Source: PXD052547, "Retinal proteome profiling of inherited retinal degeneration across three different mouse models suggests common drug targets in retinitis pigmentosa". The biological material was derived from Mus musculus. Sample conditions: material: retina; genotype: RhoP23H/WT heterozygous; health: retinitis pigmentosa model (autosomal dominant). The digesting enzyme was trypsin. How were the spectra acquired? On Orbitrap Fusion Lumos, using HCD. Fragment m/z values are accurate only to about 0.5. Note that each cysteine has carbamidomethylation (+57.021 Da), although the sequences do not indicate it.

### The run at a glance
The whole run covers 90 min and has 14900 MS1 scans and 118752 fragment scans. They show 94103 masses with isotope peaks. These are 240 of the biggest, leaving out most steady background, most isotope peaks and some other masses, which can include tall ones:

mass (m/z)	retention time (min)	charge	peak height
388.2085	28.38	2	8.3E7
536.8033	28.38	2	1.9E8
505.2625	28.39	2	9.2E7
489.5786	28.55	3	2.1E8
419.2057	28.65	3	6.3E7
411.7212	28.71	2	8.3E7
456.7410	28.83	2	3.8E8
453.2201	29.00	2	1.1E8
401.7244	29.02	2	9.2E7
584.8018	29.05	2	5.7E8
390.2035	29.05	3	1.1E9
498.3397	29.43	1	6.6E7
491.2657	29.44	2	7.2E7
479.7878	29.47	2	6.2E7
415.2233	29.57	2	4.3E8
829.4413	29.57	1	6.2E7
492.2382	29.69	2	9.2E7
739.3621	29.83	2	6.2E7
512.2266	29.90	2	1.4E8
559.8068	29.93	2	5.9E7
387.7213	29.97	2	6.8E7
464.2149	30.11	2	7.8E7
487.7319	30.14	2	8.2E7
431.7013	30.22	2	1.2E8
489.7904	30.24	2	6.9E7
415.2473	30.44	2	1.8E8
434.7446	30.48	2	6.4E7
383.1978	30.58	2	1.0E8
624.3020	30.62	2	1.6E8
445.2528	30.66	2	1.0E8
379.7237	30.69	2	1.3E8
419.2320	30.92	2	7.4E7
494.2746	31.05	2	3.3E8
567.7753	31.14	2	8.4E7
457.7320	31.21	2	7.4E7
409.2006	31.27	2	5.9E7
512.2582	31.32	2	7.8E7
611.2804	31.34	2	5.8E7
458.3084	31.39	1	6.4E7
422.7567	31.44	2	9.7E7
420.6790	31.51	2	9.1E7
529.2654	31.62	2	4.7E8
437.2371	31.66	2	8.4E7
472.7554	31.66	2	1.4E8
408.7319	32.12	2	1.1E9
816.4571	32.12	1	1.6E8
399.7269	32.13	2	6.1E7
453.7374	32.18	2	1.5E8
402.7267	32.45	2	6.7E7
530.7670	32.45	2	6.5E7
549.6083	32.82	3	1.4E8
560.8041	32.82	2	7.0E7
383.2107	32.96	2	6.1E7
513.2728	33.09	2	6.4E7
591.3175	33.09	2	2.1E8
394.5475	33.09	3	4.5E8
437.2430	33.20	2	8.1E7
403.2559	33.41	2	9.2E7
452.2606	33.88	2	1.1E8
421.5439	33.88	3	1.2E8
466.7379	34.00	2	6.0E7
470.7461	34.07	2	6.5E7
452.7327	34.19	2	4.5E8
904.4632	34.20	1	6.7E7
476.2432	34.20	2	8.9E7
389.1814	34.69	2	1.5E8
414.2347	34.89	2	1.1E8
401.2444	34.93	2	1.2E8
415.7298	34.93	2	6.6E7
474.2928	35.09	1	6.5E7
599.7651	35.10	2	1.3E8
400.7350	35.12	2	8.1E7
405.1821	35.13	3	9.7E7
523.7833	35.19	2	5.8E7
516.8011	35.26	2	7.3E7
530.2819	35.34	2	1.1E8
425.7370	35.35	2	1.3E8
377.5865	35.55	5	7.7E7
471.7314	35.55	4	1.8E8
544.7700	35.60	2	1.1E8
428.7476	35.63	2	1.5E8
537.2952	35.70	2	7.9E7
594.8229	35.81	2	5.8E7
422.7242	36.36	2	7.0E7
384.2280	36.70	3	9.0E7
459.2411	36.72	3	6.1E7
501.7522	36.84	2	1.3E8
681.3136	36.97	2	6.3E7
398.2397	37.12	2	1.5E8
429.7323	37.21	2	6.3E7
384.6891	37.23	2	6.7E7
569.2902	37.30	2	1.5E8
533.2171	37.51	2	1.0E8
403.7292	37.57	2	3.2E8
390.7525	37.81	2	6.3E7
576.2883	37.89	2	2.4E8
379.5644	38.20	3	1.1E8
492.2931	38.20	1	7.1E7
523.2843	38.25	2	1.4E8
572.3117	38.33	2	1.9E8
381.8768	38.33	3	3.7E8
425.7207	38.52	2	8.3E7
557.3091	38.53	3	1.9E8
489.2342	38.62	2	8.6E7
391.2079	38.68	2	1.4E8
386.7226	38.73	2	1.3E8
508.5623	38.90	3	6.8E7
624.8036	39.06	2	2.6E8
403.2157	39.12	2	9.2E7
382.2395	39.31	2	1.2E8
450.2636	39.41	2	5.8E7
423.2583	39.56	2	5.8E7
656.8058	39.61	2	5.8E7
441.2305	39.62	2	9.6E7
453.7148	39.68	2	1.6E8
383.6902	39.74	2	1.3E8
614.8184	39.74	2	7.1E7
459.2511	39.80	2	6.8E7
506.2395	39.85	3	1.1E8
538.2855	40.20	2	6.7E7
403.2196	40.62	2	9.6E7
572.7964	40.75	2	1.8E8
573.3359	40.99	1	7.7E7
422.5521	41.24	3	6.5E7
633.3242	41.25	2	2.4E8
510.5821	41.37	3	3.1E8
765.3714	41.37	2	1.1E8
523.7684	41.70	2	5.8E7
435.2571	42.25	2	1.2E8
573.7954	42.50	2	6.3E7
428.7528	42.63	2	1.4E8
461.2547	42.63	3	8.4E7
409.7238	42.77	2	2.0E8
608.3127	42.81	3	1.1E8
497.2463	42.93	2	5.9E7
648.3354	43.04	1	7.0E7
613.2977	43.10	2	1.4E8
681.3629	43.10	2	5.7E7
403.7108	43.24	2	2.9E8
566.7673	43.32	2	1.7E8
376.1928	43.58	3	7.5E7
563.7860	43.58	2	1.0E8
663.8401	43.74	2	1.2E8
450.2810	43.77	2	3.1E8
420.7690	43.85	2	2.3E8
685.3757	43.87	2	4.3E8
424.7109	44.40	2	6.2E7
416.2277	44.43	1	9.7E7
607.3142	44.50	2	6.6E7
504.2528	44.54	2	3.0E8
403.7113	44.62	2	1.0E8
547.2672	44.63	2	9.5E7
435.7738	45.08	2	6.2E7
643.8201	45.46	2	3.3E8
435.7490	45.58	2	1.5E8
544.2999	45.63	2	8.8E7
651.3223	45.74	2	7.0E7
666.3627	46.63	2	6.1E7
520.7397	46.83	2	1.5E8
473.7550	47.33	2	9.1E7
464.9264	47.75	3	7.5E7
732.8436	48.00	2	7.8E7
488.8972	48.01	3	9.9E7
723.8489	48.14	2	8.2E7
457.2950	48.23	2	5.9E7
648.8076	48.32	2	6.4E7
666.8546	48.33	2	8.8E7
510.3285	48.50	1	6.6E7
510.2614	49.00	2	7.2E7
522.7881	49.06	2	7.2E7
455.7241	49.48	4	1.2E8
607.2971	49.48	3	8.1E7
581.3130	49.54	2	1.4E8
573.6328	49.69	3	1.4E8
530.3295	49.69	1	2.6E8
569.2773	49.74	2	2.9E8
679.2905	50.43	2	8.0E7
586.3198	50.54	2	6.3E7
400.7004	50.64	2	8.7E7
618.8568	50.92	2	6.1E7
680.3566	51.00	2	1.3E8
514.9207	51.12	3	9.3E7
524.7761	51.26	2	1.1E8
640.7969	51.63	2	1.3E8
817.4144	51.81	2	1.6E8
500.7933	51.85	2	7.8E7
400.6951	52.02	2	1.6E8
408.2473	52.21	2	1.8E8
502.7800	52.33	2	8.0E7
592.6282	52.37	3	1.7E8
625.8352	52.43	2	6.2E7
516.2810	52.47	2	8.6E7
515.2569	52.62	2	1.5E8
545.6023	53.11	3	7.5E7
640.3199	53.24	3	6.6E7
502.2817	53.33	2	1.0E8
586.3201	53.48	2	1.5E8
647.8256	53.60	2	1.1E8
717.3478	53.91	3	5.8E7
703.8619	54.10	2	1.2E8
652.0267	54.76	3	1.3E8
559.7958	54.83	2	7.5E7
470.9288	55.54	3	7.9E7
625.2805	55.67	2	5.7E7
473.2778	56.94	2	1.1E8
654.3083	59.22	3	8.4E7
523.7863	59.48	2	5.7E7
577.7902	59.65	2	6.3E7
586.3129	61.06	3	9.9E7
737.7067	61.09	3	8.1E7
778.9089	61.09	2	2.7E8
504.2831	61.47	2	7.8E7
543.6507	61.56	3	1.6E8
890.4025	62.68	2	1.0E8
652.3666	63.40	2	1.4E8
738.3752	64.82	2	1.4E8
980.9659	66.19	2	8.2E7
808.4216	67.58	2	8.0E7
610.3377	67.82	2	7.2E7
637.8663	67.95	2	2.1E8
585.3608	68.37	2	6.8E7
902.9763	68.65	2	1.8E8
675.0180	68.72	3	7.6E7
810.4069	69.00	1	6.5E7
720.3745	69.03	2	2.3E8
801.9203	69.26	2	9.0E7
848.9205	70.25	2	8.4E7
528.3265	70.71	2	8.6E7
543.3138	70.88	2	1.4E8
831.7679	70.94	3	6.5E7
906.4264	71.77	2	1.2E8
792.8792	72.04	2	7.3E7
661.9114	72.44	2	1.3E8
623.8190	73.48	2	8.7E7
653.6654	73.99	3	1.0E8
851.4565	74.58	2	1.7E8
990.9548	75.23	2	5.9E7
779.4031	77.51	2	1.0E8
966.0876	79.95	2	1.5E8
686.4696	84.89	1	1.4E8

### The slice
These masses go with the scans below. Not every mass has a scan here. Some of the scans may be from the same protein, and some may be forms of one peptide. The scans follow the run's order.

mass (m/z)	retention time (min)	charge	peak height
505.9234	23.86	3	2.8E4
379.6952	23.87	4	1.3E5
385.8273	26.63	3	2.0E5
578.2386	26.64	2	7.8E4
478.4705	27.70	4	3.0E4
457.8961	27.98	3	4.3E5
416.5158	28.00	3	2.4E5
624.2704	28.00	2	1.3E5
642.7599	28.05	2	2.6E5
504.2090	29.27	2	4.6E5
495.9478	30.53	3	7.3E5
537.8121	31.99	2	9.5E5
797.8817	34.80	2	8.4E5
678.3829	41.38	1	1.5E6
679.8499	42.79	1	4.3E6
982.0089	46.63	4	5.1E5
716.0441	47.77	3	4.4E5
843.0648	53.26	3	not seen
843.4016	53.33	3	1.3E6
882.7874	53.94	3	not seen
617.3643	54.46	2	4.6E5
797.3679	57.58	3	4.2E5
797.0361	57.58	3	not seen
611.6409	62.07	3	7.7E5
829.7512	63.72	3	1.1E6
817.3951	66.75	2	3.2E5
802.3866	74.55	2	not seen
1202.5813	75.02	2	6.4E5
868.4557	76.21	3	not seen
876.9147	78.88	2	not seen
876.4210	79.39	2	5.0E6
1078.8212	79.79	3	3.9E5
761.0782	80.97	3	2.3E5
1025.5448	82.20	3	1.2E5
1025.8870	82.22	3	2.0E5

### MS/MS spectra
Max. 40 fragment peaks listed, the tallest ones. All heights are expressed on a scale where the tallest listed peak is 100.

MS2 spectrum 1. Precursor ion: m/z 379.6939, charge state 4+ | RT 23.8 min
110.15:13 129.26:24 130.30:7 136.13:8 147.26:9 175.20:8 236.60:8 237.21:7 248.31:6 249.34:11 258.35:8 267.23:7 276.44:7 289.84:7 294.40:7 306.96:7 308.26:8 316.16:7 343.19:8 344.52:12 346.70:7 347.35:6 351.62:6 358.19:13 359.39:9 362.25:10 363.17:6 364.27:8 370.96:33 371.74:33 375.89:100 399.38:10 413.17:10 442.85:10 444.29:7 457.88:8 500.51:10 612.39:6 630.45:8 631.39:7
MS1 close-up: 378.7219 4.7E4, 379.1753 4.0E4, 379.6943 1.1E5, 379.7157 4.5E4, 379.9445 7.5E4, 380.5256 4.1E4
Putative IDs:
1) KKPYDSANAQHEK [high, 99%]
Source protein: ELMO domain-containing protein 2 (Elmod2, Q8BGF6)
Peak assignments:
- y1, 147.26
- y3, 413.17
- y5, 612.39
- y7^2+, 399.38
- y8^2+, 442.85
- y9^2+, 500.51
- y11^2+, 630.45
- b2^2+, 129.26
- imm H, 110.15
- imm Y, 136.13

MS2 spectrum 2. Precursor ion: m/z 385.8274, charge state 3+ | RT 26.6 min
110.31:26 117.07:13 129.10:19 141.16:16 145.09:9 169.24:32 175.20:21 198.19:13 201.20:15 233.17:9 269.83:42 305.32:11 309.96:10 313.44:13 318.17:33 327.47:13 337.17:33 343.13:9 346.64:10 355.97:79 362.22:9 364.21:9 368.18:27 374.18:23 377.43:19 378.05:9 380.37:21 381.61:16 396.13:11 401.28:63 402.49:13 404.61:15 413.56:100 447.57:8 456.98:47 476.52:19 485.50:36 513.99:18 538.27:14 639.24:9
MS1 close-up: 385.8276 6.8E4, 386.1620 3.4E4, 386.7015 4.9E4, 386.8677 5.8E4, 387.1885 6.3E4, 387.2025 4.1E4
Putative IDs:
1) EGGSDGDHPER [high, 99%]
Source protein: 17S U2 SnRNP complex component HTATSF1 (Htatsf1, Q8BGC0)
Peak assignments:
- y1, 175.20
- y3, 401.28
- y3^2+, 201.20
- y4, 538.27
- y4^2+, 269.83
- y5^2+, 327.47
- y6^2+, 355.97
- y7^2+, 413.56
- y8^2+, 456.98
- y9^2+, 485.50
- y10^2+, 513.99
- y10^3+, 343.13
- b7^2+, 309.96
- b8^2+, 378.05
- y8-H2O^2+, 447.57
- imm H, 110.31

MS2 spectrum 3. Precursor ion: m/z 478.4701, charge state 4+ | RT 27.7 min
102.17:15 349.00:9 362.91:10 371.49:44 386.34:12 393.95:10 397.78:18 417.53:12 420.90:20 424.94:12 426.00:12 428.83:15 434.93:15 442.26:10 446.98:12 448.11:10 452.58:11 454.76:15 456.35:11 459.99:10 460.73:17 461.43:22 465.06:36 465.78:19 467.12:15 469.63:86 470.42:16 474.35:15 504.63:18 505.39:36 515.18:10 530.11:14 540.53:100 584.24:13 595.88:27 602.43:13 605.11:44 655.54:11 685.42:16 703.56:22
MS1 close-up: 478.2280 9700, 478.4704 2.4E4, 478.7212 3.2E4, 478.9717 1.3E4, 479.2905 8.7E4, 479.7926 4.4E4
Putative IDs:
1) KGAEESTEASSQEHQHR [high, 99%]
Source protein: Coiled-coil domain-containing protein R3HCC1L (R3hcc1l, Q8BJM3)
Peak assignments:
- y7^2+, 461.43
- y8^2+, 504.63
- y9^2+, 540.53
- y10^2+, 605.11
- y11^2+, 655.54
- b4, 386.34
- b5, 515.18
- b6, 602.43
- b6-H2O, 584.24

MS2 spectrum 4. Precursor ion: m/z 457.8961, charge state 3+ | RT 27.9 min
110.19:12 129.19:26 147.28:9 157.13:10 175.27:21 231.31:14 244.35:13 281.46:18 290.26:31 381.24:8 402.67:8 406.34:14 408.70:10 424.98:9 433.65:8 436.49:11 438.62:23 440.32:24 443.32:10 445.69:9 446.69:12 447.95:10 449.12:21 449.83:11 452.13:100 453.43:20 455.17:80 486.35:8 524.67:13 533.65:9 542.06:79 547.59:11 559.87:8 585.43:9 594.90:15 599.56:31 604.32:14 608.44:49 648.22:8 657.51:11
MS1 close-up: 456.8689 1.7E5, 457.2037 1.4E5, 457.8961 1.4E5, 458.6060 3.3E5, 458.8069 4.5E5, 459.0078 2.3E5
Putative IDs:
1) RPAAAASADRDDR [high, 99%]
Source protein: Breakpoint cluster region protein (Bcr, Q6PAJ1)
Peak assignments:
- y1, 175.27
- y2, 290.26
- y8^2+, 453.43
- y10^2+, 524.67
- y11^2+, 559.87
- y12^2+, 608.44
- b9^2+, 406.34
- b11^2+, 542.06
- b12^2+, 599.56
- y1-H2O, 157.13
- a1, 129.19
- p-H2O^3+, 452.13

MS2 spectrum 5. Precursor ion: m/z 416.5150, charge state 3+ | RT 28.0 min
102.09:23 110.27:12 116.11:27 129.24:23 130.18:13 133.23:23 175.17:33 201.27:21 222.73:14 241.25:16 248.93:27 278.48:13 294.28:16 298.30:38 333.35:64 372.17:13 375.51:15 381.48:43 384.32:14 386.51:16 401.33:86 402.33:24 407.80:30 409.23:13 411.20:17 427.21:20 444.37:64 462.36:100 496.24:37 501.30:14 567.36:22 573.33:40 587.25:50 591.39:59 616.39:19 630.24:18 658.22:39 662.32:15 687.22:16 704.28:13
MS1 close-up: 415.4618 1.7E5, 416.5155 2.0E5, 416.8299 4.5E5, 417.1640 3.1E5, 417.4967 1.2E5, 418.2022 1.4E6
Putative IDs:
1) KENEEGCPER [high, 99%]
Source protein: 17S U2 SnRNP complex component HTATSF1 (Htatsf1, Q8BGC0)
Peak assignments:
- y1, 175.17
- y3, 401.33
- y3^2+, 201.27
- b3, 372.17
- b4, 501.30
- b5, 630.24
- b6, 687.22
- y3-NH3, 384.32
- b2-NH3, 241.25
- y3 iso1, 402.33

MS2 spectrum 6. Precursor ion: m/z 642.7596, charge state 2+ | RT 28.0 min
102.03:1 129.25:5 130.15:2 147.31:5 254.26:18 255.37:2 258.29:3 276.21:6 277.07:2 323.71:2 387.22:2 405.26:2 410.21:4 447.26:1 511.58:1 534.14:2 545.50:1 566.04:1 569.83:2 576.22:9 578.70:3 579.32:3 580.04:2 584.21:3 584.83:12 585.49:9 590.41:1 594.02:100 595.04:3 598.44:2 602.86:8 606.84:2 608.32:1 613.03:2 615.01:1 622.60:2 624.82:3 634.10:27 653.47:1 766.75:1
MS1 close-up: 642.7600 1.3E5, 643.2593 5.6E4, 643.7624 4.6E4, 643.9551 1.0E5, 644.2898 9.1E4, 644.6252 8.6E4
Putative IDs: no reliable match

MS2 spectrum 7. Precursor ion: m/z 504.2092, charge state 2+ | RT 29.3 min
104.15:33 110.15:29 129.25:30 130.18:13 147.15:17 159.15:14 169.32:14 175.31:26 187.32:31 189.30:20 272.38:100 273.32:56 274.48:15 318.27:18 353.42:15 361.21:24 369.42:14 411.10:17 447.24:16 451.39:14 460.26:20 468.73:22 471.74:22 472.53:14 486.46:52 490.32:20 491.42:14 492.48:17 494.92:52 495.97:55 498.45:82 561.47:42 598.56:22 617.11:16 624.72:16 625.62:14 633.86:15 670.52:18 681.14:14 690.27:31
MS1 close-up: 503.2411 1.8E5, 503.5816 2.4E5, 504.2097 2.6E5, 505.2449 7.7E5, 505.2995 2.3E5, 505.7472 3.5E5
Putative IDs:
1) MGEEAEGER [high, 99%]
Source protein: Interferon-induced protein with tetratricopeptide repeats 3 (Ifit3, Q64345)
Peak assignments:
- y1, 175.31
- y3, 361.21
- y4, 490.32
- y5, 561.47
- y6, 690.27
- b2, 189.30
- b3, 318.27
- b4, 447.24
- p-H2O^2+, 494.92

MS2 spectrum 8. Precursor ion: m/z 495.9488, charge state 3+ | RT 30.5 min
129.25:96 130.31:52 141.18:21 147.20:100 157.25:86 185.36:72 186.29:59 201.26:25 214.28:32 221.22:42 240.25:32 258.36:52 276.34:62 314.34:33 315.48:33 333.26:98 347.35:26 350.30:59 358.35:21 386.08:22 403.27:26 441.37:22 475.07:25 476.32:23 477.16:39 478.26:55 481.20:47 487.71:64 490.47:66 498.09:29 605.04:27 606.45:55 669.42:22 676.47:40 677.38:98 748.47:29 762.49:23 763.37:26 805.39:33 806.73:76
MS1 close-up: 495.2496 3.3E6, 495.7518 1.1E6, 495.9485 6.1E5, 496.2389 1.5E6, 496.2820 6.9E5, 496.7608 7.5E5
Putative IDs:
1) EQTAVQISQALGLK [low, 55%]
Source protein: R86 (Serpinb9b, Q9DAV6), if the peptide is right
Peak assignments:
- y1, 147.20
- b7^2+, 386.08
- b12-H2O^2+, 605.04

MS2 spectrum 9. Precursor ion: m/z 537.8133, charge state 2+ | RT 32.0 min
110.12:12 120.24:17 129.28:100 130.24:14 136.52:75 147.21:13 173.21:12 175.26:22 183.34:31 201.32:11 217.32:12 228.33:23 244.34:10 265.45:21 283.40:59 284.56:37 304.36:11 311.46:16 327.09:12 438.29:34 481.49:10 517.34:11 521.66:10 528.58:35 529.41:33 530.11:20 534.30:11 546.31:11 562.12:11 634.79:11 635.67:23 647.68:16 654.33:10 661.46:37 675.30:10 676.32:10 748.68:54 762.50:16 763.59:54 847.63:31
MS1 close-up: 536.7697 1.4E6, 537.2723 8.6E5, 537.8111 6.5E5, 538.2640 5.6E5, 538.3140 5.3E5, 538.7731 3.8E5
Putative IDs:
1) KVVTLTEER [high, 99%]
Source protein: Cytochrome c oxidase subunit 4 isoform 2, mitochondrial (Cox4i2, Q91W29)
Peak assignments:
- y1, 175.26
- y2, 304.36
- y4, 534.30
- y6, 748.68
- y7, 847.63
- b2, 228.33
- y4-NH3, 517.34
- p-H2O^2+, 528.58

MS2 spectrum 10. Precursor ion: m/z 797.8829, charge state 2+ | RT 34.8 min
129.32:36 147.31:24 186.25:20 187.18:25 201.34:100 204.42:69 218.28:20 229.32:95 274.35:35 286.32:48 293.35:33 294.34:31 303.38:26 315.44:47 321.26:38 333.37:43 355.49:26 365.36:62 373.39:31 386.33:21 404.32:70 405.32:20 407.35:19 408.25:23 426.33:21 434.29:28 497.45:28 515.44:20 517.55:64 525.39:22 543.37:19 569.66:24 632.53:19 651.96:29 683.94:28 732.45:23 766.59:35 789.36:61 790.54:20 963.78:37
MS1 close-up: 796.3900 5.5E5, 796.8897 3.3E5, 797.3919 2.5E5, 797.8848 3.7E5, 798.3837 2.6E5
Putative IDs:
1) VEGSSTASSGSQLAEGK [high, 99%]
Source protein: Constitutive coactivator of PPAR-gamma-like protein 1 (FAM120A, Q6A0A9)
Peak assignments:
- y1, 147.31
- y2, 204.42
- y3, 333.37
- y4, 404.32
- y5, 517.55
- y7, 732.45
- y10, 963.78
- y15^2+, 683.94
- b2, 229.32
- b3, 286.32
- b4, 373.39
- b7, 632.53
- y1-H2O, 129.32
- y2-H2O, 186.25
- b4-H2O, 355.49
- b6-H2O, 543.37
- a2, 201.34
- y4-H2O or y8-H2O^2+, 386.33
- y4 iso1, 405.32

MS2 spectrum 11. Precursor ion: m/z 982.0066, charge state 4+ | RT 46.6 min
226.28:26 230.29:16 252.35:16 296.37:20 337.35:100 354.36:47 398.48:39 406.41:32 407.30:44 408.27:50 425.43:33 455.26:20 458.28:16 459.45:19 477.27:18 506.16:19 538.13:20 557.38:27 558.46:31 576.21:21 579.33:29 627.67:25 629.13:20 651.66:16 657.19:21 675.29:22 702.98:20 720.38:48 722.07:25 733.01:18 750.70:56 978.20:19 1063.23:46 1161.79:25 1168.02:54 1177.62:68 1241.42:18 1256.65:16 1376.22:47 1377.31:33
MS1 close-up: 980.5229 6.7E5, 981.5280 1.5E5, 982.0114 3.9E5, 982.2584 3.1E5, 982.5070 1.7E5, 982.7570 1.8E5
Putative IDs:
1) QPQAPPTPQQTPATQTQGLPTQAQ(deam)ATPQHQQQHLLK [very low, 35%]
2) QPQAPPTPQQTPATQTQGLPTQ(deam)AQATPQHQQQHLLK [very low, 30%]
Source protein: AP2-associated protein kinase 1 (Aak1, Q3UHJ0), if the peptide is right
Peak assignments under the best match:
- y10, 1256.65
- y10^2+, 629.13
- y19^2+, 1063.23
- y21^2+, 1177.62
- y25^2+, 1376.22
- y32^3+, 1168.02
- b2, 226.28
- b3, 354.36
- b4, 425.43
- b7, 720.38
- b3-NH3, 337.35
- b4-H2O, 407.30
- b4-NH3, 408.27

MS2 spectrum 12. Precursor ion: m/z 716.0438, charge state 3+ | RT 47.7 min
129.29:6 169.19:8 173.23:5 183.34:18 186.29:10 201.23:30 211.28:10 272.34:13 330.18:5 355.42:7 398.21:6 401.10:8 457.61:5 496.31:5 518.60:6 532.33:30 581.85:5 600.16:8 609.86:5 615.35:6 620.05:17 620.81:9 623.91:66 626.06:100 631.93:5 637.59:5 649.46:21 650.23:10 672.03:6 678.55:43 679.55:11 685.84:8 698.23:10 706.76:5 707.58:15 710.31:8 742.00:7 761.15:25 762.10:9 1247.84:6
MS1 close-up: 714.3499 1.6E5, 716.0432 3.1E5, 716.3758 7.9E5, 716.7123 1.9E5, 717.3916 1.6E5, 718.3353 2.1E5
Putative IDs: no peptide assigned

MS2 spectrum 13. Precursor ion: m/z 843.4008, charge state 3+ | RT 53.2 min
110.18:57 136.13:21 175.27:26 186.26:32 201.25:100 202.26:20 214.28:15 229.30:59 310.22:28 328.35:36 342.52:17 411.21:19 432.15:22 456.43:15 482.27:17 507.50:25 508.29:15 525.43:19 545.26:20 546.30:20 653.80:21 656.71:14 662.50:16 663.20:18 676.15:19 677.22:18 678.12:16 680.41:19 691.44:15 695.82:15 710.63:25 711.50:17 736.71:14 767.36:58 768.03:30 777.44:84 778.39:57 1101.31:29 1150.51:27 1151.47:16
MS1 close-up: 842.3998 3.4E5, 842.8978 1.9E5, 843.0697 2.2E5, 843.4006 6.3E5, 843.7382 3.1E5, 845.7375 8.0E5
Putative IDs:
1) EVVAGSHELGQDYEHVTMLQER with an M+1 precursor [low, 50%]
2) EVVAGSHELGQ(deam)DYEHVTMLQER [very low, 15%]
3) EVVAGSHELGQDYEHVTMLQ(deam)ER [very low, 15%]
Source protein: Spectrin beta chain, non-erythrocytic 1 (Sptbn1, Q62261), if the peptide is right
Peak assignments under the best match:
- y1, 175.27
- y3, 432.15
- y4, 545.26
- y5, 676.15
- y6, 777.44
- y8^2+, 507.50
- y17^3+, 691.44
- y20^2+, 1150.51
- y20^3+, 767.36
- b2, 229.30
- b3, 328.35
- b5, 456.43
- b7, 680.41
- b3-H2O, 310.22
- b6-H2O, 525.43
- a2, 201.25
- y16^3+ or b7-H2O, 662.50
- y18^3+ or y11^2+, 710.63
- imm H, 110.18
- imm Y, 136.13

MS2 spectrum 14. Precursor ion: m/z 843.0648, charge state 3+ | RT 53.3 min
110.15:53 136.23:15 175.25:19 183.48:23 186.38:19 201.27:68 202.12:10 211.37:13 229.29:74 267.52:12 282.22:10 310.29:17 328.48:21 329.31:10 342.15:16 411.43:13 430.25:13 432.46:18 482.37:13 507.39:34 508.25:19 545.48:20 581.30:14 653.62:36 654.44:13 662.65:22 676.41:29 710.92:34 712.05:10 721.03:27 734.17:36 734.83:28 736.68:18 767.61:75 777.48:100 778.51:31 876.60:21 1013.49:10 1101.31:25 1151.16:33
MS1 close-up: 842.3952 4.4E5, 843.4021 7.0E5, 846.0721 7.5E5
Putative IDs:
1) EVVAGSHELGQDYEHVTMLQER [high, 99%]
Source protein: Spectrin beta chain, non-erythrocytic 1 (Sptbn1, Q62261)
Peak assignments:
- y1, 175.25
- y3, 432.46
- y4, 545.48
- y5, 676.41
- y6, 777.48
- y7, 876.60
- y8^2+, 507.39
- y10^2+, 653.62
- y11^2+, 710.92
- y16^3+, 662.65
- y19^3+, 734.17
- b2, 229.29
- b3, 328.48
- b3-H2O, 310.29
- a2, 201.27
- imm H, 110.15
- imm Y, 136.23
- y6 iso1, 778.51

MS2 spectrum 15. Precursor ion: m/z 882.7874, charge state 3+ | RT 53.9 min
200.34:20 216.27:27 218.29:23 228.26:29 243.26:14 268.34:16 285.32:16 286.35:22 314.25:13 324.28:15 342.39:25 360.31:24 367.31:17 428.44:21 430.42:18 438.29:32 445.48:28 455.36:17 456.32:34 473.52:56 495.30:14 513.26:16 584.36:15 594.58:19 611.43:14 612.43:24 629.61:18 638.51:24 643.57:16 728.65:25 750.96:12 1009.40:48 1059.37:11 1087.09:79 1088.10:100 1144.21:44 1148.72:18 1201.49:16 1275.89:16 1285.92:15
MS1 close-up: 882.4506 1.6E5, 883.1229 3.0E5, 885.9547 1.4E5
Putative IDs:
1) GSTNLGVNQAGFTLHSAVYAARPDAK with an M+1 precursor [medium, 70%]
2) GSTNLGVN(deam)QAGFTLHSAVYAARPDAK [very low, 5%]
3) GSTNLGVNQ(deam)AGFTLHSAVYAARPDAK [very low, 5%]
Source protein: Alpha-adducin (Add1, Q9QYC0)
Peak assignments under the best match:
- y2, 218.29
- y4, 430.42
- y7, 728.65
- y11, 1148.72
- y12, 1285.92
- y12^2+, 643.57
- y19^2+, 1009.40
- y21^2+, 1087.09
- b4, 360.31
- b5, 473.52
- b7, 629.61
- y2-H2O, 200.34
- b3-H2O, 228.26
- b4-H2O, 342.39
- b5-H2O, 455.36
- b5-NH3, 456.32
- b7-H2O, 611.43
- b7-NH3, 612.43
- a5, 445.48

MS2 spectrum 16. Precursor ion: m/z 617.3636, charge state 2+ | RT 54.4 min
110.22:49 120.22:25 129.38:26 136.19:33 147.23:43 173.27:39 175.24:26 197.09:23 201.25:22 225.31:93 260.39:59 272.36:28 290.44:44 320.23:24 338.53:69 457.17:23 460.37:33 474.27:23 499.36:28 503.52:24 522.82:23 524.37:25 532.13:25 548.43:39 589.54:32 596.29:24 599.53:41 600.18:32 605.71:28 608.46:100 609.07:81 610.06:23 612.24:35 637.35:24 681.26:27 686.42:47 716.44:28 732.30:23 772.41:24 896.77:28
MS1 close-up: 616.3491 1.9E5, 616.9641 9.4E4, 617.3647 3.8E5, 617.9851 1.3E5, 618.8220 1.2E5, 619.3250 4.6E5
Putative IDs:
1) HSIPLPESILK [high, 99%]
Source protein: Visual system homeobox 2 (Vsx2, Q61412)
Peak assignments:
- y1, 147.23
- y2, 260.39
- y4, 460.37
- y5, 589.54
- y6, 686.42
- y8, 896.77
- b2, 225.31
- b3, 338.53
- b5, 548.43
- y1-H2O, 129.38
- b3-H2O, 320.23
- a2, 197.09
- p-H2O^2+, 608.46

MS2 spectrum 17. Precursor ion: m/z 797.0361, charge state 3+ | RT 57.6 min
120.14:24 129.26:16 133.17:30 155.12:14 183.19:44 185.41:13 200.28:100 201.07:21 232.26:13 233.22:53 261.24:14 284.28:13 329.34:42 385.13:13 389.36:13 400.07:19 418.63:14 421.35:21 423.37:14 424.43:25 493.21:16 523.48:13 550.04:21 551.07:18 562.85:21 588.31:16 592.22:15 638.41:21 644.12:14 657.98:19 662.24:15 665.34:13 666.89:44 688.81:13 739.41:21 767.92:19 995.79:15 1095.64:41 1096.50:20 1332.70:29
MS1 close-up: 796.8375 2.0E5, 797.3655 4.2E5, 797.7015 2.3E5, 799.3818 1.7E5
Putative IDs:
1) AQEATTGMAFEETIDENKFEK [fairly high, 90%]
Source protein: 17S U2 SnRNP complex component HTATSF1 (Htatsf1, Q8BGC0)
Peak assignments:
- y3, 423.37
- y5, 665.34
- y17^2+, 995.79
- y19^2+, 1095.64
- b2, 200.28
- b3, 329.34
- b4, 400.07
- y1-H2O, 129.26
- b2-NH3, 183.19
- imm F, 120.14

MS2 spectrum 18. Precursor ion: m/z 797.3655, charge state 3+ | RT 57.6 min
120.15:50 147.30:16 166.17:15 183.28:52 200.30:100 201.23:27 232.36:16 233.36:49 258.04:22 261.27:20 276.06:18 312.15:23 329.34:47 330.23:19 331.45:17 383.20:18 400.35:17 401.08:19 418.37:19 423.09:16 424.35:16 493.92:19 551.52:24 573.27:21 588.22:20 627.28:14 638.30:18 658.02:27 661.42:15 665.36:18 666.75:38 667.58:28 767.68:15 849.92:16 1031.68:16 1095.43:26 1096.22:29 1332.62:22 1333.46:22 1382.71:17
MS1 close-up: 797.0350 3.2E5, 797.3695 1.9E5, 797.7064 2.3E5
Putative IDs:
1) AQEATTGMAFEETIDEN(deam)KFEK [low, 45%]
2) AQEATTGMAFEETIDENKFEK with an M+1 precursor [very low, 30%]
Source protein: 17S U2 SnRNP complex component HTATSF1 (Htatsf1, Q8BGC0), if the peptide is right
Peak assignments under the best match:
- y1, 147.30
- y4, 551.52
- y5, 666.75
- y10^2+, 627.28
- y11, 1382.71
- y18^2+, 1031.68
- y19^2+, 1096.22
- b2, 200.30
- b3, 329.34
- b4, 400.35
- b2-NH3, 183.28
- b3-NH3, 312.15
- b4-NH3, 383.20
- imm F, 120.15

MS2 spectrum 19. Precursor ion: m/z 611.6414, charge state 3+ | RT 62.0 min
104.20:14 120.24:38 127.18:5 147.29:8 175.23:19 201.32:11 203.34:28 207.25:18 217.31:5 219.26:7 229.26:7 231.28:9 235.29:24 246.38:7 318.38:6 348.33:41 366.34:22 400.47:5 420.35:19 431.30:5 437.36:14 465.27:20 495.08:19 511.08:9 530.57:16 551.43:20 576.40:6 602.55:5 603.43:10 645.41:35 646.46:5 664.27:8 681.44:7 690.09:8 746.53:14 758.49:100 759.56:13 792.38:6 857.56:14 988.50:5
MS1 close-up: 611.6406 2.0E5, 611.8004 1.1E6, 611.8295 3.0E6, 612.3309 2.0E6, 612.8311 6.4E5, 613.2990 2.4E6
Putative IDs: not identified

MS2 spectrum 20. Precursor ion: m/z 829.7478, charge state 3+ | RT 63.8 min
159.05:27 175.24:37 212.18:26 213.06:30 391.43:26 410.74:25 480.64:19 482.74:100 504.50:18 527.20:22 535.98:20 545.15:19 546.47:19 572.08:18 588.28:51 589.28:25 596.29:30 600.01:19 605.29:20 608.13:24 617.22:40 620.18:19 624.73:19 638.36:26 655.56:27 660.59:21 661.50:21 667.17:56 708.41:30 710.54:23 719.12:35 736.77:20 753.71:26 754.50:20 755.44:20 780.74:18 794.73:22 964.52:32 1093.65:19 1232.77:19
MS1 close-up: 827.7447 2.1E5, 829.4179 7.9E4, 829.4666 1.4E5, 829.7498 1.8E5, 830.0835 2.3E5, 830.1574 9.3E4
Putative IDs:
1) EYQPHVIVSTTGPNPFN(deam)TLTDR [low, 60%]
2) EYQPHVIVSTTGPN(deam)PFNTLTDR [very low, 10%]
Source protein: Alpha-adducin (Add1, Q9QYC0), if the peptide is right
Peak assignments under the best match:
- y1, 175.24
- y3, 391.43
- y4, 504.50
- y5, 605.29
- y8, 964.52
- y8^2+, 482.74
- y11, 1232.77
- y11^2+, 617.22
- y12^2+, 667.17
- b5, 655.56
- y11-H2O^2+, 608.13
- b5-NH3, 638.36
- b14-H2O^2+, 753.71
- y10^2+ or y5-NH3, 588.28

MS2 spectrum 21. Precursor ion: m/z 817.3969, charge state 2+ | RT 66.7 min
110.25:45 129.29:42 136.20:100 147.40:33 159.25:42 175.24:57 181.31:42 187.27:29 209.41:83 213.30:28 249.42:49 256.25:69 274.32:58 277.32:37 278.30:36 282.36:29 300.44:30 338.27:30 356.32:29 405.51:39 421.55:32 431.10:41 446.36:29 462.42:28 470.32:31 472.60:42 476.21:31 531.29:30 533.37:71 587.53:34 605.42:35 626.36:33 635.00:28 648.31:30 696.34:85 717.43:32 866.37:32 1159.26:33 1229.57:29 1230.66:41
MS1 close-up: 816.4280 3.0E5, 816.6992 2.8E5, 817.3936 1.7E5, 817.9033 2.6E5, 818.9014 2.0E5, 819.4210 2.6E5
Putative IDs:
1) SSVMAEYGLYGAMVR [fairly high, 90%]
Source protein: Visual system homeobox 2 (Vsx2, Q61412) (or a close relative)
Peak assignments:
- y5, 533.37
- b6, 605.42
- y1 or b2, 175.24
- b3-H2O or y2-H2O, 256.25
- y2 or b3, 274.32
- y3 or y7^2+, 405.51
- b12 or y11, 1229.57
- imm Y, 136.20

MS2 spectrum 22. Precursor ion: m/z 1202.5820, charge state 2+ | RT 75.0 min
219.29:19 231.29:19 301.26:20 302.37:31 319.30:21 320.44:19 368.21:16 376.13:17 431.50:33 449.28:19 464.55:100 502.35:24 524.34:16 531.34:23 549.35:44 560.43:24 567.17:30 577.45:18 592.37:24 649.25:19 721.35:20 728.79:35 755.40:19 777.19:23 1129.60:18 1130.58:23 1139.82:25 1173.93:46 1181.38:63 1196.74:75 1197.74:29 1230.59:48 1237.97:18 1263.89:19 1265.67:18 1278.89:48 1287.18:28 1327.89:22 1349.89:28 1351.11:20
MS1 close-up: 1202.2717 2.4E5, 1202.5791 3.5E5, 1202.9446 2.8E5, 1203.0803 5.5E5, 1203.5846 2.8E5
Putative IDs:
1) TFCGTPDYIAPEIIAYQPYGK [fairly high, 90%]
Source protein: Protein kinase C (Prkca, Q4VA93) (or a close relative)
Peak assignments:
- y4, 464.55
- y5, 592.37
- y6, 755.40
- y10, 1181.38
- y11, 1278.89
- y12, 1349.89
- b5, 567.17
- b2-H2O, 231.29
- b5-H2O, 549.35

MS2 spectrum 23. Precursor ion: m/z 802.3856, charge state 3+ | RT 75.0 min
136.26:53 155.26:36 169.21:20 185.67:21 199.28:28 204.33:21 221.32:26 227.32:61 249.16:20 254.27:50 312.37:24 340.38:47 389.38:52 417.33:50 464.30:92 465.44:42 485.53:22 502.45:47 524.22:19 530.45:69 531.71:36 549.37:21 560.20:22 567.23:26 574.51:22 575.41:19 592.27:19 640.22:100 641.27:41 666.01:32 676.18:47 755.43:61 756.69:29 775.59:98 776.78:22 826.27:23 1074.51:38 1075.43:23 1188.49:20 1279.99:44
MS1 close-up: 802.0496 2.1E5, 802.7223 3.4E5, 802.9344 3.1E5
Putative IDs:
1) TFCGTPDYIAPEIIAYQPYGK with an M+1 precursor [very low, 35%]
Source protein: Protein kinase C (Prkca, Q4VA93) (or a close relative), if the peptide is right
Peak assignments:
- y2, 204.33
- y4, 464.30
- y5, 592.27
- y6, 755.43
- y7, 826.27
- y11^2+, 640.22
- b2, 249.16
- b5, 567.23
- b5-H2O, 549.37
- a2, 221.32
- imm Y, 136.26

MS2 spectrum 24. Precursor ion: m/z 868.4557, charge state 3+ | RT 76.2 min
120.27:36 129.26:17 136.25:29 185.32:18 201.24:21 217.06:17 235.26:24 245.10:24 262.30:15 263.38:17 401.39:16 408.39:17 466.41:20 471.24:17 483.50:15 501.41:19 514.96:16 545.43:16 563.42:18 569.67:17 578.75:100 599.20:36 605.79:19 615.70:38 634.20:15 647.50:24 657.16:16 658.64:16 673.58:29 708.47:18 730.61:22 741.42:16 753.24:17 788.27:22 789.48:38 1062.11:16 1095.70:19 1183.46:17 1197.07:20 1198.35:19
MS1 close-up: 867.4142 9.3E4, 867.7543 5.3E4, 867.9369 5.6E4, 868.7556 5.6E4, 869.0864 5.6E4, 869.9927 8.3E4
Putative IDs: no peptide assigned

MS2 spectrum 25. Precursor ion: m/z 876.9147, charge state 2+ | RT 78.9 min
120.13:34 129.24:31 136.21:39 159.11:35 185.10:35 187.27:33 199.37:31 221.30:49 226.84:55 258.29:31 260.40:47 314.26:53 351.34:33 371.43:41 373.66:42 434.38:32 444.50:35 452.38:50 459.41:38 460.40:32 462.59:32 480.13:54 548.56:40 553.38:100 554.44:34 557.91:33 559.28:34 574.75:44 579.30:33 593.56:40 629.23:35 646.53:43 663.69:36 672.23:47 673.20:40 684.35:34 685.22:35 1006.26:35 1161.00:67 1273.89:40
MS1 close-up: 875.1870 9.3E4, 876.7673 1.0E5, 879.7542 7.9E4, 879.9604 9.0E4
Putative IDs:
1) DGSGYIDEN(deam)ELDALLK [medium, 80%]
Source protein: Calretinin (Calb2, Q08331), if the peptide is right
Peak assignments:
- y3, 373.66
- y4, 444.50
- y10, 1161.00
- y11, 1273.89
- b6, 593.56
- y1-H2O, 129.24
- y2 or b3, 260.40
- imm Y, 136.21

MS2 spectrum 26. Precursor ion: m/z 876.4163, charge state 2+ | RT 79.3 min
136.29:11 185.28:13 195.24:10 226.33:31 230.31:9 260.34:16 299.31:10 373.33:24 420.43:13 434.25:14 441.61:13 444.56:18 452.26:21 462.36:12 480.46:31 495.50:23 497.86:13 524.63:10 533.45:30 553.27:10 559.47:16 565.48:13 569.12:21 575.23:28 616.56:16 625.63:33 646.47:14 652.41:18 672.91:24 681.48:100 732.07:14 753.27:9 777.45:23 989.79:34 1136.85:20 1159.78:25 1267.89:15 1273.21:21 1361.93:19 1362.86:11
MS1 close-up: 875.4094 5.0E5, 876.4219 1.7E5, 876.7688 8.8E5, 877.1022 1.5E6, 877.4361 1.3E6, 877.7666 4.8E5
Putative IDs:
1) DGSGYIDENELDALLK [fairly high, 90%]
Source protein: Calretinin (Calb2, Q08331)
Peak assignments:
- y3, 373.33
- y4, 444.56
- y5, 559.47
- y10, 1159.78
- b5, 480.46
- b4-H2O, 299.31
- b5-H2O, 462.36
- a5, 452.26
- a6, 565.48
- y2 or b3, 260.34
- imm Y, 136.29

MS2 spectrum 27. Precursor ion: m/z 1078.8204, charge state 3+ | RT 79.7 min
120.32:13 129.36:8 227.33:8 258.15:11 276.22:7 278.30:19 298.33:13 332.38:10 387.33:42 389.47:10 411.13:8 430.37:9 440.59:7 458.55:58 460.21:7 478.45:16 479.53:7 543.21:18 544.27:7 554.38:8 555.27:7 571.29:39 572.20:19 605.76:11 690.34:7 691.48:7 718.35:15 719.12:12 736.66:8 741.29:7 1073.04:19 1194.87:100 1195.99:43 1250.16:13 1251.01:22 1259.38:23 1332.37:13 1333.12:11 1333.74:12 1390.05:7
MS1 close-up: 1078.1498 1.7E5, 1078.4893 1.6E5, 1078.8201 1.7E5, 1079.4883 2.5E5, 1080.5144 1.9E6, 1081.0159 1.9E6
Putative IDs: no peptide assigned

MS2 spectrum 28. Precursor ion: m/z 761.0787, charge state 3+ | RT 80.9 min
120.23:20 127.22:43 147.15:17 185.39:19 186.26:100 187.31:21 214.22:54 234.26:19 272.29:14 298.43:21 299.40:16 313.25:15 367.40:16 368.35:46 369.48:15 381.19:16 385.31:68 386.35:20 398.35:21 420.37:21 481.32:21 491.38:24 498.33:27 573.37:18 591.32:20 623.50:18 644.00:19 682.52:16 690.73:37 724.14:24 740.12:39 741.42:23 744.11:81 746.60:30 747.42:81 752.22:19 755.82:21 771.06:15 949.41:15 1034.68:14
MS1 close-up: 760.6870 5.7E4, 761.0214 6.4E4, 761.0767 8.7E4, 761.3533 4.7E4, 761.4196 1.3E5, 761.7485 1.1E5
Putative IDs:
1) NVK(carb)LIALSIDSVEDHLAWSK [fairly high, 90%]
Source protein: Peroxiredoxin-6 (Prdx6, O08709)
Peak assignments:
- y1, 147.15
- y2, 234.26
- y3, 420.37
- y4, 491.38
- y6, 741.42
- y11^2+, 644.00
- y13^2+, 744.11
- y17^2+, 949.41
- y18^2+, 1034.68
- b2, 214.22
- b3, 385.31
- b4, 498.33
- b6, 682.52
- b7^2+, 398.35
- b14^2+, 771.06
- b3-H2O, 367.40
- b3-NH3, 368.35
- b4-NH3, 481.32
- a2, 186.26
- b3-NH3 iso1, 369.48
- b3 iso1, 386.35

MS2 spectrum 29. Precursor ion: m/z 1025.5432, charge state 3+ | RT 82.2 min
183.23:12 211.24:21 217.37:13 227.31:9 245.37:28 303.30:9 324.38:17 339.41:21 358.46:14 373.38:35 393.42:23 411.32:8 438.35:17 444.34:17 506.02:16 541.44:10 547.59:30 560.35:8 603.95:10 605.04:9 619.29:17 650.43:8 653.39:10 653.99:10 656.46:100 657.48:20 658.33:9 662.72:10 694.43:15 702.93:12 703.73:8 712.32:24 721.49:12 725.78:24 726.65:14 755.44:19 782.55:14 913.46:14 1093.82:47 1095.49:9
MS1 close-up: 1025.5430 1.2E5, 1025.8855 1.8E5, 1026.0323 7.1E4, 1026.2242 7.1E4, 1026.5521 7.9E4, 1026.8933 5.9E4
Putative IDs:
1) KGGQAVDSGIPLLSVSDPFIPLQVPDAPEK [fairly high, 90%]
Source protein: AP2-associated protein kinase 1 (Aak1, Q3UHJ0)
Peak assignments:
- y3, 373.38
- y4, 444.34
- y7, 755.44
- y10, 1093.82
- y10^2+, 547.59
- y11^2+, 603.95
- b6, 541.44
- b10, 913.46
- b11^2+, 506.02
- b13^2+, 619.29
- b14^2+, 662.72
- b15^2+, 712.32
- b9-H2O, 782.55
- y6 or b7, 656.46

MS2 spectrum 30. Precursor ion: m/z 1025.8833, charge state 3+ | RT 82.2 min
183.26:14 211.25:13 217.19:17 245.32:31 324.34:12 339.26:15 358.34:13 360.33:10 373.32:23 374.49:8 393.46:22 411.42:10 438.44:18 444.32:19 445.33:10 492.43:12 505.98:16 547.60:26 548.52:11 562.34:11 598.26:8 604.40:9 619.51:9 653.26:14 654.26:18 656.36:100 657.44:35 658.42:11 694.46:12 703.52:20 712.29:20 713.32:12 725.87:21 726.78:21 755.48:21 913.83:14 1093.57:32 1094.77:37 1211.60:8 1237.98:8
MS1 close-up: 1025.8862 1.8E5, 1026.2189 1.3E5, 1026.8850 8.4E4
Putative IDs:
1) KGGQAVDSGIPLLSVSDPFIPLQVPDAPEK with an M+1 precursor [low, 40%]
2) KGGQ(deam)AVDSGIPLLSVSDPFIPLQVPDAPEK [very low, 20%]
3) KGGQAVDSGIPLLSVSDPFIPLQ(deam)VPDAPEK [very low, 20%]
Source protein: AP2-associated protein kinase 1 (Aak1, Q3UHJ0), if the peptide is right
Peak assignments under the best match:
- y3, 373.32
- y4, 444.32
- y7, 755.48
- y10, 1093.57
- y10^2+, 547.60
- y13^2+, 725.87
- b11^2+, 505.98
- b12^2+, 562.34
- b15^2+, 712.29
- y6 or b7, 656.36
- y3 iso1, 374.49

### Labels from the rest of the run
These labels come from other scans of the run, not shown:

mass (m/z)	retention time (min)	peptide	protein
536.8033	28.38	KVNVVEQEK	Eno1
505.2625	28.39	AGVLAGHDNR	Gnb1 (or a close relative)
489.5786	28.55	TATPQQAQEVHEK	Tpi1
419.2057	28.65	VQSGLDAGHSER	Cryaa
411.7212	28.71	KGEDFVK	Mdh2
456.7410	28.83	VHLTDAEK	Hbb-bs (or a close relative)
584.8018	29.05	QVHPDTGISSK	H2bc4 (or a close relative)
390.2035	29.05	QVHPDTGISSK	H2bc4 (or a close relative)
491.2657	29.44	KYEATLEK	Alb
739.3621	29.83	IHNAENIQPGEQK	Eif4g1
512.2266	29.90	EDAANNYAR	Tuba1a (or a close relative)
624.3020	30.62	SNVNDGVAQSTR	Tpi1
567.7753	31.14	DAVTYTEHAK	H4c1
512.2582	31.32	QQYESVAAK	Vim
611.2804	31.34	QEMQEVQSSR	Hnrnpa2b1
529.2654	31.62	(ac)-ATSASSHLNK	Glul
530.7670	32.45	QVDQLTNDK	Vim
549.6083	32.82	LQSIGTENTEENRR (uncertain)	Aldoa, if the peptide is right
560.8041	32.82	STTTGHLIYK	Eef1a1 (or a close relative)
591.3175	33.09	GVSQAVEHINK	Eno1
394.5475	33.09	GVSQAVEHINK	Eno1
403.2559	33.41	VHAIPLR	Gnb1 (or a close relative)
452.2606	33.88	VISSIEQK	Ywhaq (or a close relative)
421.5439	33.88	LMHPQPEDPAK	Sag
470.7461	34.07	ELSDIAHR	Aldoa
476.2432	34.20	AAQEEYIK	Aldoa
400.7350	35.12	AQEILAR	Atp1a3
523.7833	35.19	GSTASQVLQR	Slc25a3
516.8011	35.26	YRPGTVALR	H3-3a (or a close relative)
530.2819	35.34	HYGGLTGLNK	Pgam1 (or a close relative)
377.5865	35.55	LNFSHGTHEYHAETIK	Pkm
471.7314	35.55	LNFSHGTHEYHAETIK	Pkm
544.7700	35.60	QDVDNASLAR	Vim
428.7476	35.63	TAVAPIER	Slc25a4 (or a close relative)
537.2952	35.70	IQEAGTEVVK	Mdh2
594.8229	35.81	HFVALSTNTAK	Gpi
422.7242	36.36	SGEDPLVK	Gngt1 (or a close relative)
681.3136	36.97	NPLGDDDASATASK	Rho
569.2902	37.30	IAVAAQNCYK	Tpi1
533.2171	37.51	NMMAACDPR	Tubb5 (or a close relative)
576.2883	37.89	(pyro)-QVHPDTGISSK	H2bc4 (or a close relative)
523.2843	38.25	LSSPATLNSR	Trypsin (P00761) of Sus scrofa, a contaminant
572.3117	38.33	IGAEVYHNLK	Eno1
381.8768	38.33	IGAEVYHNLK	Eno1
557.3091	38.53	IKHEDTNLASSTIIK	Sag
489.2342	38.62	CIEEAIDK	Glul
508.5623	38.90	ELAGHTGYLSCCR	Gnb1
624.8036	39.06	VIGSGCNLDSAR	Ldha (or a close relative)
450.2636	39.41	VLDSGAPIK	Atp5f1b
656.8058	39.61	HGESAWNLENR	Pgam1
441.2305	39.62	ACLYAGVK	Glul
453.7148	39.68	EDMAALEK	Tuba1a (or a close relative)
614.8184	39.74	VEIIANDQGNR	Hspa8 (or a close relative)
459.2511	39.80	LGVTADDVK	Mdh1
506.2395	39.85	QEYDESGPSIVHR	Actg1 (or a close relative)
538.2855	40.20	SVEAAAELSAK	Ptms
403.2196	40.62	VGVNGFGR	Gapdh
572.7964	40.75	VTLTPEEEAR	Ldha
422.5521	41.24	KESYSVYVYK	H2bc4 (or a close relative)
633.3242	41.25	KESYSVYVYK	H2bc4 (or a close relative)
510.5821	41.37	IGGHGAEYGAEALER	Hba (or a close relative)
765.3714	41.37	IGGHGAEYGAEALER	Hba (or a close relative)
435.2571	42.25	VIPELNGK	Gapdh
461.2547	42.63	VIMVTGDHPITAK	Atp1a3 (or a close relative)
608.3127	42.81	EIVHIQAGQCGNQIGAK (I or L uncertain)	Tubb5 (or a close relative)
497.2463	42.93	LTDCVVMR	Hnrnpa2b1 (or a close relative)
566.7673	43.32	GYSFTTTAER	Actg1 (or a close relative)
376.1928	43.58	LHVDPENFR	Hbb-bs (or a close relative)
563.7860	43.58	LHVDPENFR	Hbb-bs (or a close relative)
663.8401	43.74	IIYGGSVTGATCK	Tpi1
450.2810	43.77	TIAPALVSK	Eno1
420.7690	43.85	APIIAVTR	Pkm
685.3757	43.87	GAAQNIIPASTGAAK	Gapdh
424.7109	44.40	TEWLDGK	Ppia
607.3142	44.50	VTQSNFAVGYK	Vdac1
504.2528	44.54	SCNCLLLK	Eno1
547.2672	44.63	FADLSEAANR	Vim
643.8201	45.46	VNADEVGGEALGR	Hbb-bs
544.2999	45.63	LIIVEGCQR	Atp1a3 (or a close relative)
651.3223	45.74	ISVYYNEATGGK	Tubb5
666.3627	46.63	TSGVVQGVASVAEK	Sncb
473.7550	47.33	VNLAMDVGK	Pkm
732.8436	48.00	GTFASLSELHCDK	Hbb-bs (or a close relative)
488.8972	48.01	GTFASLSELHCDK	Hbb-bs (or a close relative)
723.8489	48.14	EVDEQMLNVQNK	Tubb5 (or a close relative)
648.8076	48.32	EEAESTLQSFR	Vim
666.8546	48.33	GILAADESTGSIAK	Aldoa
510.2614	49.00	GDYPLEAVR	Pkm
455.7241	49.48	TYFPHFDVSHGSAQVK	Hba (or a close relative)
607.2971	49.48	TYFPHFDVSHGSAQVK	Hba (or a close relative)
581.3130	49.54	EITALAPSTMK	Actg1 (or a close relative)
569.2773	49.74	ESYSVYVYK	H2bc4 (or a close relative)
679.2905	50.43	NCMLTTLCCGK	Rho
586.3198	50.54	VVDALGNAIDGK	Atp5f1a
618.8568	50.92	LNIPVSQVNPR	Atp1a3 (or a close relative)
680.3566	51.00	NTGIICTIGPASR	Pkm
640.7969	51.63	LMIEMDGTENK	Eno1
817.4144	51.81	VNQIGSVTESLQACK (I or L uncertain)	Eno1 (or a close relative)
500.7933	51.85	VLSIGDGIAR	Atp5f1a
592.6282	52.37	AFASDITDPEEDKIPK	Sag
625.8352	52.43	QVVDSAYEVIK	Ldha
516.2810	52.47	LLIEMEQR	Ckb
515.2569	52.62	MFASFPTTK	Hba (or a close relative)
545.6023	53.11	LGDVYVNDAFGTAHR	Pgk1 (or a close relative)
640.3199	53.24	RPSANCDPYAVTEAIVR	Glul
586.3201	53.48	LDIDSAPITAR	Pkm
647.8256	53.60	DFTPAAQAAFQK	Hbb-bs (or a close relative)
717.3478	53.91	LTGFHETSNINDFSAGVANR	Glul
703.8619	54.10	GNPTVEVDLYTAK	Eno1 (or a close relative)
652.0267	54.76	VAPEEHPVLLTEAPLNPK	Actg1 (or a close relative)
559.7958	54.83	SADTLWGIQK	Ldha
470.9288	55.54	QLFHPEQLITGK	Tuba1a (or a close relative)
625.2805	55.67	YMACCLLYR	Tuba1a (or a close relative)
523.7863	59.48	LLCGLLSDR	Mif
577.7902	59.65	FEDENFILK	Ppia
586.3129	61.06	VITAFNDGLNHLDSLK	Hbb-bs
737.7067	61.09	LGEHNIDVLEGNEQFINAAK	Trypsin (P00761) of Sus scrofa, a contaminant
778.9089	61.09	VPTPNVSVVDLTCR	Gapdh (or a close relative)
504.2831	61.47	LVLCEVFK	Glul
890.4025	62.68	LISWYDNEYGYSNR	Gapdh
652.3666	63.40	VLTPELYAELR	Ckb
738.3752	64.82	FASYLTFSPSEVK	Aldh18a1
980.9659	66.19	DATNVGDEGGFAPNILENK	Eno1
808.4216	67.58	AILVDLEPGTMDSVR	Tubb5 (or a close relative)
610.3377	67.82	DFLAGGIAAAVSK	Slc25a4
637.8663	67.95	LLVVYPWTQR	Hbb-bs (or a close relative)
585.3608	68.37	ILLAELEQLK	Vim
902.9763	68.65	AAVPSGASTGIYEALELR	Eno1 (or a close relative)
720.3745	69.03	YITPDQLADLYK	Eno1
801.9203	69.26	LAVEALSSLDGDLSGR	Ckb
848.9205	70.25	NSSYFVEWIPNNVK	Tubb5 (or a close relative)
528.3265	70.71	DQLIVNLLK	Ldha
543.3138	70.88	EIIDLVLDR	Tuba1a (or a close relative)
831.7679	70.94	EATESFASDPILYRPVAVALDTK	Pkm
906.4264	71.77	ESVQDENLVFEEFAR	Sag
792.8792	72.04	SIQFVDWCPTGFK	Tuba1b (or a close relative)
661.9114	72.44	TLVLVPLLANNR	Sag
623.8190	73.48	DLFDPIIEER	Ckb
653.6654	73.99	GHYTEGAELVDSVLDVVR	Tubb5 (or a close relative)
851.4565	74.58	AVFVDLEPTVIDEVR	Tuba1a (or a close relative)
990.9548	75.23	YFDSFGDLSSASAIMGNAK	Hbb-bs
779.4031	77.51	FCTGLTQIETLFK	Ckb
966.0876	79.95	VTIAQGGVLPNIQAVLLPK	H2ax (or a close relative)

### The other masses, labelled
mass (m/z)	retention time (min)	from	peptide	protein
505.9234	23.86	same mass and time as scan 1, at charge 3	KKPYDSANAQHEK	Elmod2
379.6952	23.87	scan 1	KKPYDSANAQHEK	Elmod2
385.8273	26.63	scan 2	EGGSDGDHPER	Htatsf1
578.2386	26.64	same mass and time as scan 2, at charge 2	EGGSDGDHPER	Htatsf1
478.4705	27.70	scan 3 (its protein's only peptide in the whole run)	KGAEESTEASSQEHQHR	R3hcc1l (rests on one peptide)
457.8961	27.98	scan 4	RPAAAASADRDDR	Bcr
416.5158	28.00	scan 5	KENEEGCPER	Htatsf1
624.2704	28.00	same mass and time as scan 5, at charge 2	KENEEGCPER	Htatsf1
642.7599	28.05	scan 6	not assigned	-
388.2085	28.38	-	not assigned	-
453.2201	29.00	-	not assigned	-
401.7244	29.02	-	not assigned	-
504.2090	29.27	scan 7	MGEEAEGER	Ifit3
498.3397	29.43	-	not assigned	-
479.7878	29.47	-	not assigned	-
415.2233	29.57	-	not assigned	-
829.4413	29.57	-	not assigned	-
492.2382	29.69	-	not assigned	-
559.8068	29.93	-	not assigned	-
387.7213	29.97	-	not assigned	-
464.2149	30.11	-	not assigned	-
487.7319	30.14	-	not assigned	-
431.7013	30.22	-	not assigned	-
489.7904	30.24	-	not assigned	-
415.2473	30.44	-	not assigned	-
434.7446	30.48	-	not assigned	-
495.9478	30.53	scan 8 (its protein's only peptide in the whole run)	EQTAVQISQALGLK (uncertain)	Serpinb9b, if the peptide is right (rests on one peptide)
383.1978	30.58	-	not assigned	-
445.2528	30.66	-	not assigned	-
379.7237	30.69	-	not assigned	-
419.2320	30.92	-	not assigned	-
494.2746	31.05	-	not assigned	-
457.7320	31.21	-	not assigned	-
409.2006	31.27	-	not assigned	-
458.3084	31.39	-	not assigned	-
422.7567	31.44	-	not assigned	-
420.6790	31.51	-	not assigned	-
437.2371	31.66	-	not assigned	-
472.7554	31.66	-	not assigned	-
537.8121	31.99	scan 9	KVVTLTEER	Cox4i2
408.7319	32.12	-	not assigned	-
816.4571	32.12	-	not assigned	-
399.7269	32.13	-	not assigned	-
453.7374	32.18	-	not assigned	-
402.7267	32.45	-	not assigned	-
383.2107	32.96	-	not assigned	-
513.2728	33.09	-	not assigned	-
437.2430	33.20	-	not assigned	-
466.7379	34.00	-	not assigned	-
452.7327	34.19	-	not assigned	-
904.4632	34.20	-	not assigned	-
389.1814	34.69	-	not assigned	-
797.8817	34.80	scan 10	VEGSSTASSGSQLAEGK	FAM120A
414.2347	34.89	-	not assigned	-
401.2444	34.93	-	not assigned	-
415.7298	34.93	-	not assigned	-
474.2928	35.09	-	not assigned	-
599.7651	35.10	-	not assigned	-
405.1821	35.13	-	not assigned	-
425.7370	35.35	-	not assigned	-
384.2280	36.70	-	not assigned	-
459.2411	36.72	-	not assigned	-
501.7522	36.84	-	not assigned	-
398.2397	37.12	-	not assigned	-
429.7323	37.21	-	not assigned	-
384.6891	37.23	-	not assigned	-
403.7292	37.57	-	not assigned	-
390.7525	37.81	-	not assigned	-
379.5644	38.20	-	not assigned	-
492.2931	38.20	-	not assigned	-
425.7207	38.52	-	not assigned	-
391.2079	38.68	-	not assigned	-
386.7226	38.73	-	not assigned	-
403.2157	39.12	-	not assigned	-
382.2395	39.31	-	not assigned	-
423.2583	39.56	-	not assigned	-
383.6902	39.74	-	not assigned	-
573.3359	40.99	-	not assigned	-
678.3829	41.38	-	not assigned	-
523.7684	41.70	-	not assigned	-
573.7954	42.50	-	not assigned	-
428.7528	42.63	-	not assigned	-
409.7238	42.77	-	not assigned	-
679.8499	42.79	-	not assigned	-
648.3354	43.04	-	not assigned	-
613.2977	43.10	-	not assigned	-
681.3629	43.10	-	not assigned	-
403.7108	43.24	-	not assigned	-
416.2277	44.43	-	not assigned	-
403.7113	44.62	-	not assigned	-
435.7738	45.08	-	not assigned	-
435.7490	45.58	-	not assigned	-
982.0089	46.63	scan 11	QPQAPPTPQQTPATQTQGLPTQAQ(deam)ATPQHQQQHLLK (only a guess)	Aak1, if the peptide is right
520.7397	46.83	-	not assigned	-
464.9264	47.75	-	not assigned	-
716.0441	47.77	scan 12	not assigned	-
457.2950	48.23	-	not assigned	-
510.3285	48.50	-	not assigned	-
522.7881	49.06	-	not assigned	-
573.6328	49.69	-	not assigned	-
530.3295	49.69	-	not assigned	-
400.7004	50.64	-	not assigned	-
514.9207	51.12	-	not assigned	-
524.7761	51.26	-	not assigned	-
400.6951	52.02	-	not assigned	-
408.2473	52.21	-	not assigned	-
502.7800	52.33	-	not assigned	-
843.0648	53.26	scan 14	EVVAGSHELGQDYEHVTMLQER	Sptbn1
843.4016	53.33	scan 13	EVVAGSHELGQDYEHVTMLQER with an M+1 precursor (uncertain)	Sptbn1, if the peptide is right
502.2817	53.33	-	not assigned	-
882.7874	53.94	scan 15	GSTNLGVNQAGFTLHSAVYAARPDAK with an M+1 precursor (modification uncertain)	Add1
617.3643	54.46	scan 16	HSIPLPESILK	Vsx2
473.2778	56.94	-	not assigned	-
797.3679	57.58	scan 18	AQEATTGMAFEETIDEN(deam)KFEK (only a guess)	Htatsf1, if the peptide is right
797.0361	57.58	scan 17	AQEATTGMAFEETIDENKFEK	Htatsf1
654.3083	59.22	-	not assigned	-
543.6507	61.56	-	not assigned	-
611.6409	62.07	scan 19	not assigned	-
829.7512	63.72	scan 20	EYQPHVIVSTTGPNPFN(deam)TLTDR (uncertain)	Add1, if the peptide is right
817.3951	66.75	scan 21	SSVMAEYGLYGAMVR	Vsx2 (or a close relative)
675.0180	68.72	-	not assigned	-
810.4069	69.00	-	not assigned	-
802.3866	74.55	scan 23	TFCGTPDYIAPEIIAYQPYGK with an M+1 precursor (only a guess)	Prkca (or a close relative), if the peptide is right
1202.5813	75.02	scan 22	TFCGTPDYIAPEIIAYQPYGK	Prkca (or a close relative)
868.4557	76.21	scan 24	not assigned	-
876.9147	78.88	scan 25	DGSGYIDEN(deam)ELDALLK (uncertain)	Calb2, if the peptide is right
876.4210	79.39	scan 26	DGSGYIDENELDALLK	Calb2
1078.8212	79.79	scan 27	not assigned	-
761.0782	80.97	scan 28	NVK(carb)LIALSIDSVEDHLAWSK	Prdx6
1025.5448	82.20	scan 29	KGGQAVDSGIPLLSVSDPFIPLQVPDAPEK	Aak1
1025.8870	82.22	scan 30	KGGQAVDSGIPLLSVSDPFIPLQVPDAPEK with an M+1 precursor (only a guess)	Aak1, if the peptide is right
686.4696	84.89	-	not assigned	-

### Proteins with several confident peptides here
- Scans 2, 5 and 17: 3 peptides of 17S U2 SnRNP complex component HTATSF1 (Htatsf1, Q8BGC0). These scans cover residues 414-434, 452-462 and 471-480 of its 757 residues. Scan 18 may belong here too.
- Scans 16 and 21: 2 peptides of Visual system homeobox 2 (Vsx2, Q61412). These scans cover residues 213-238 of its 361 residues. 1 of the peptides could also come from a close relative.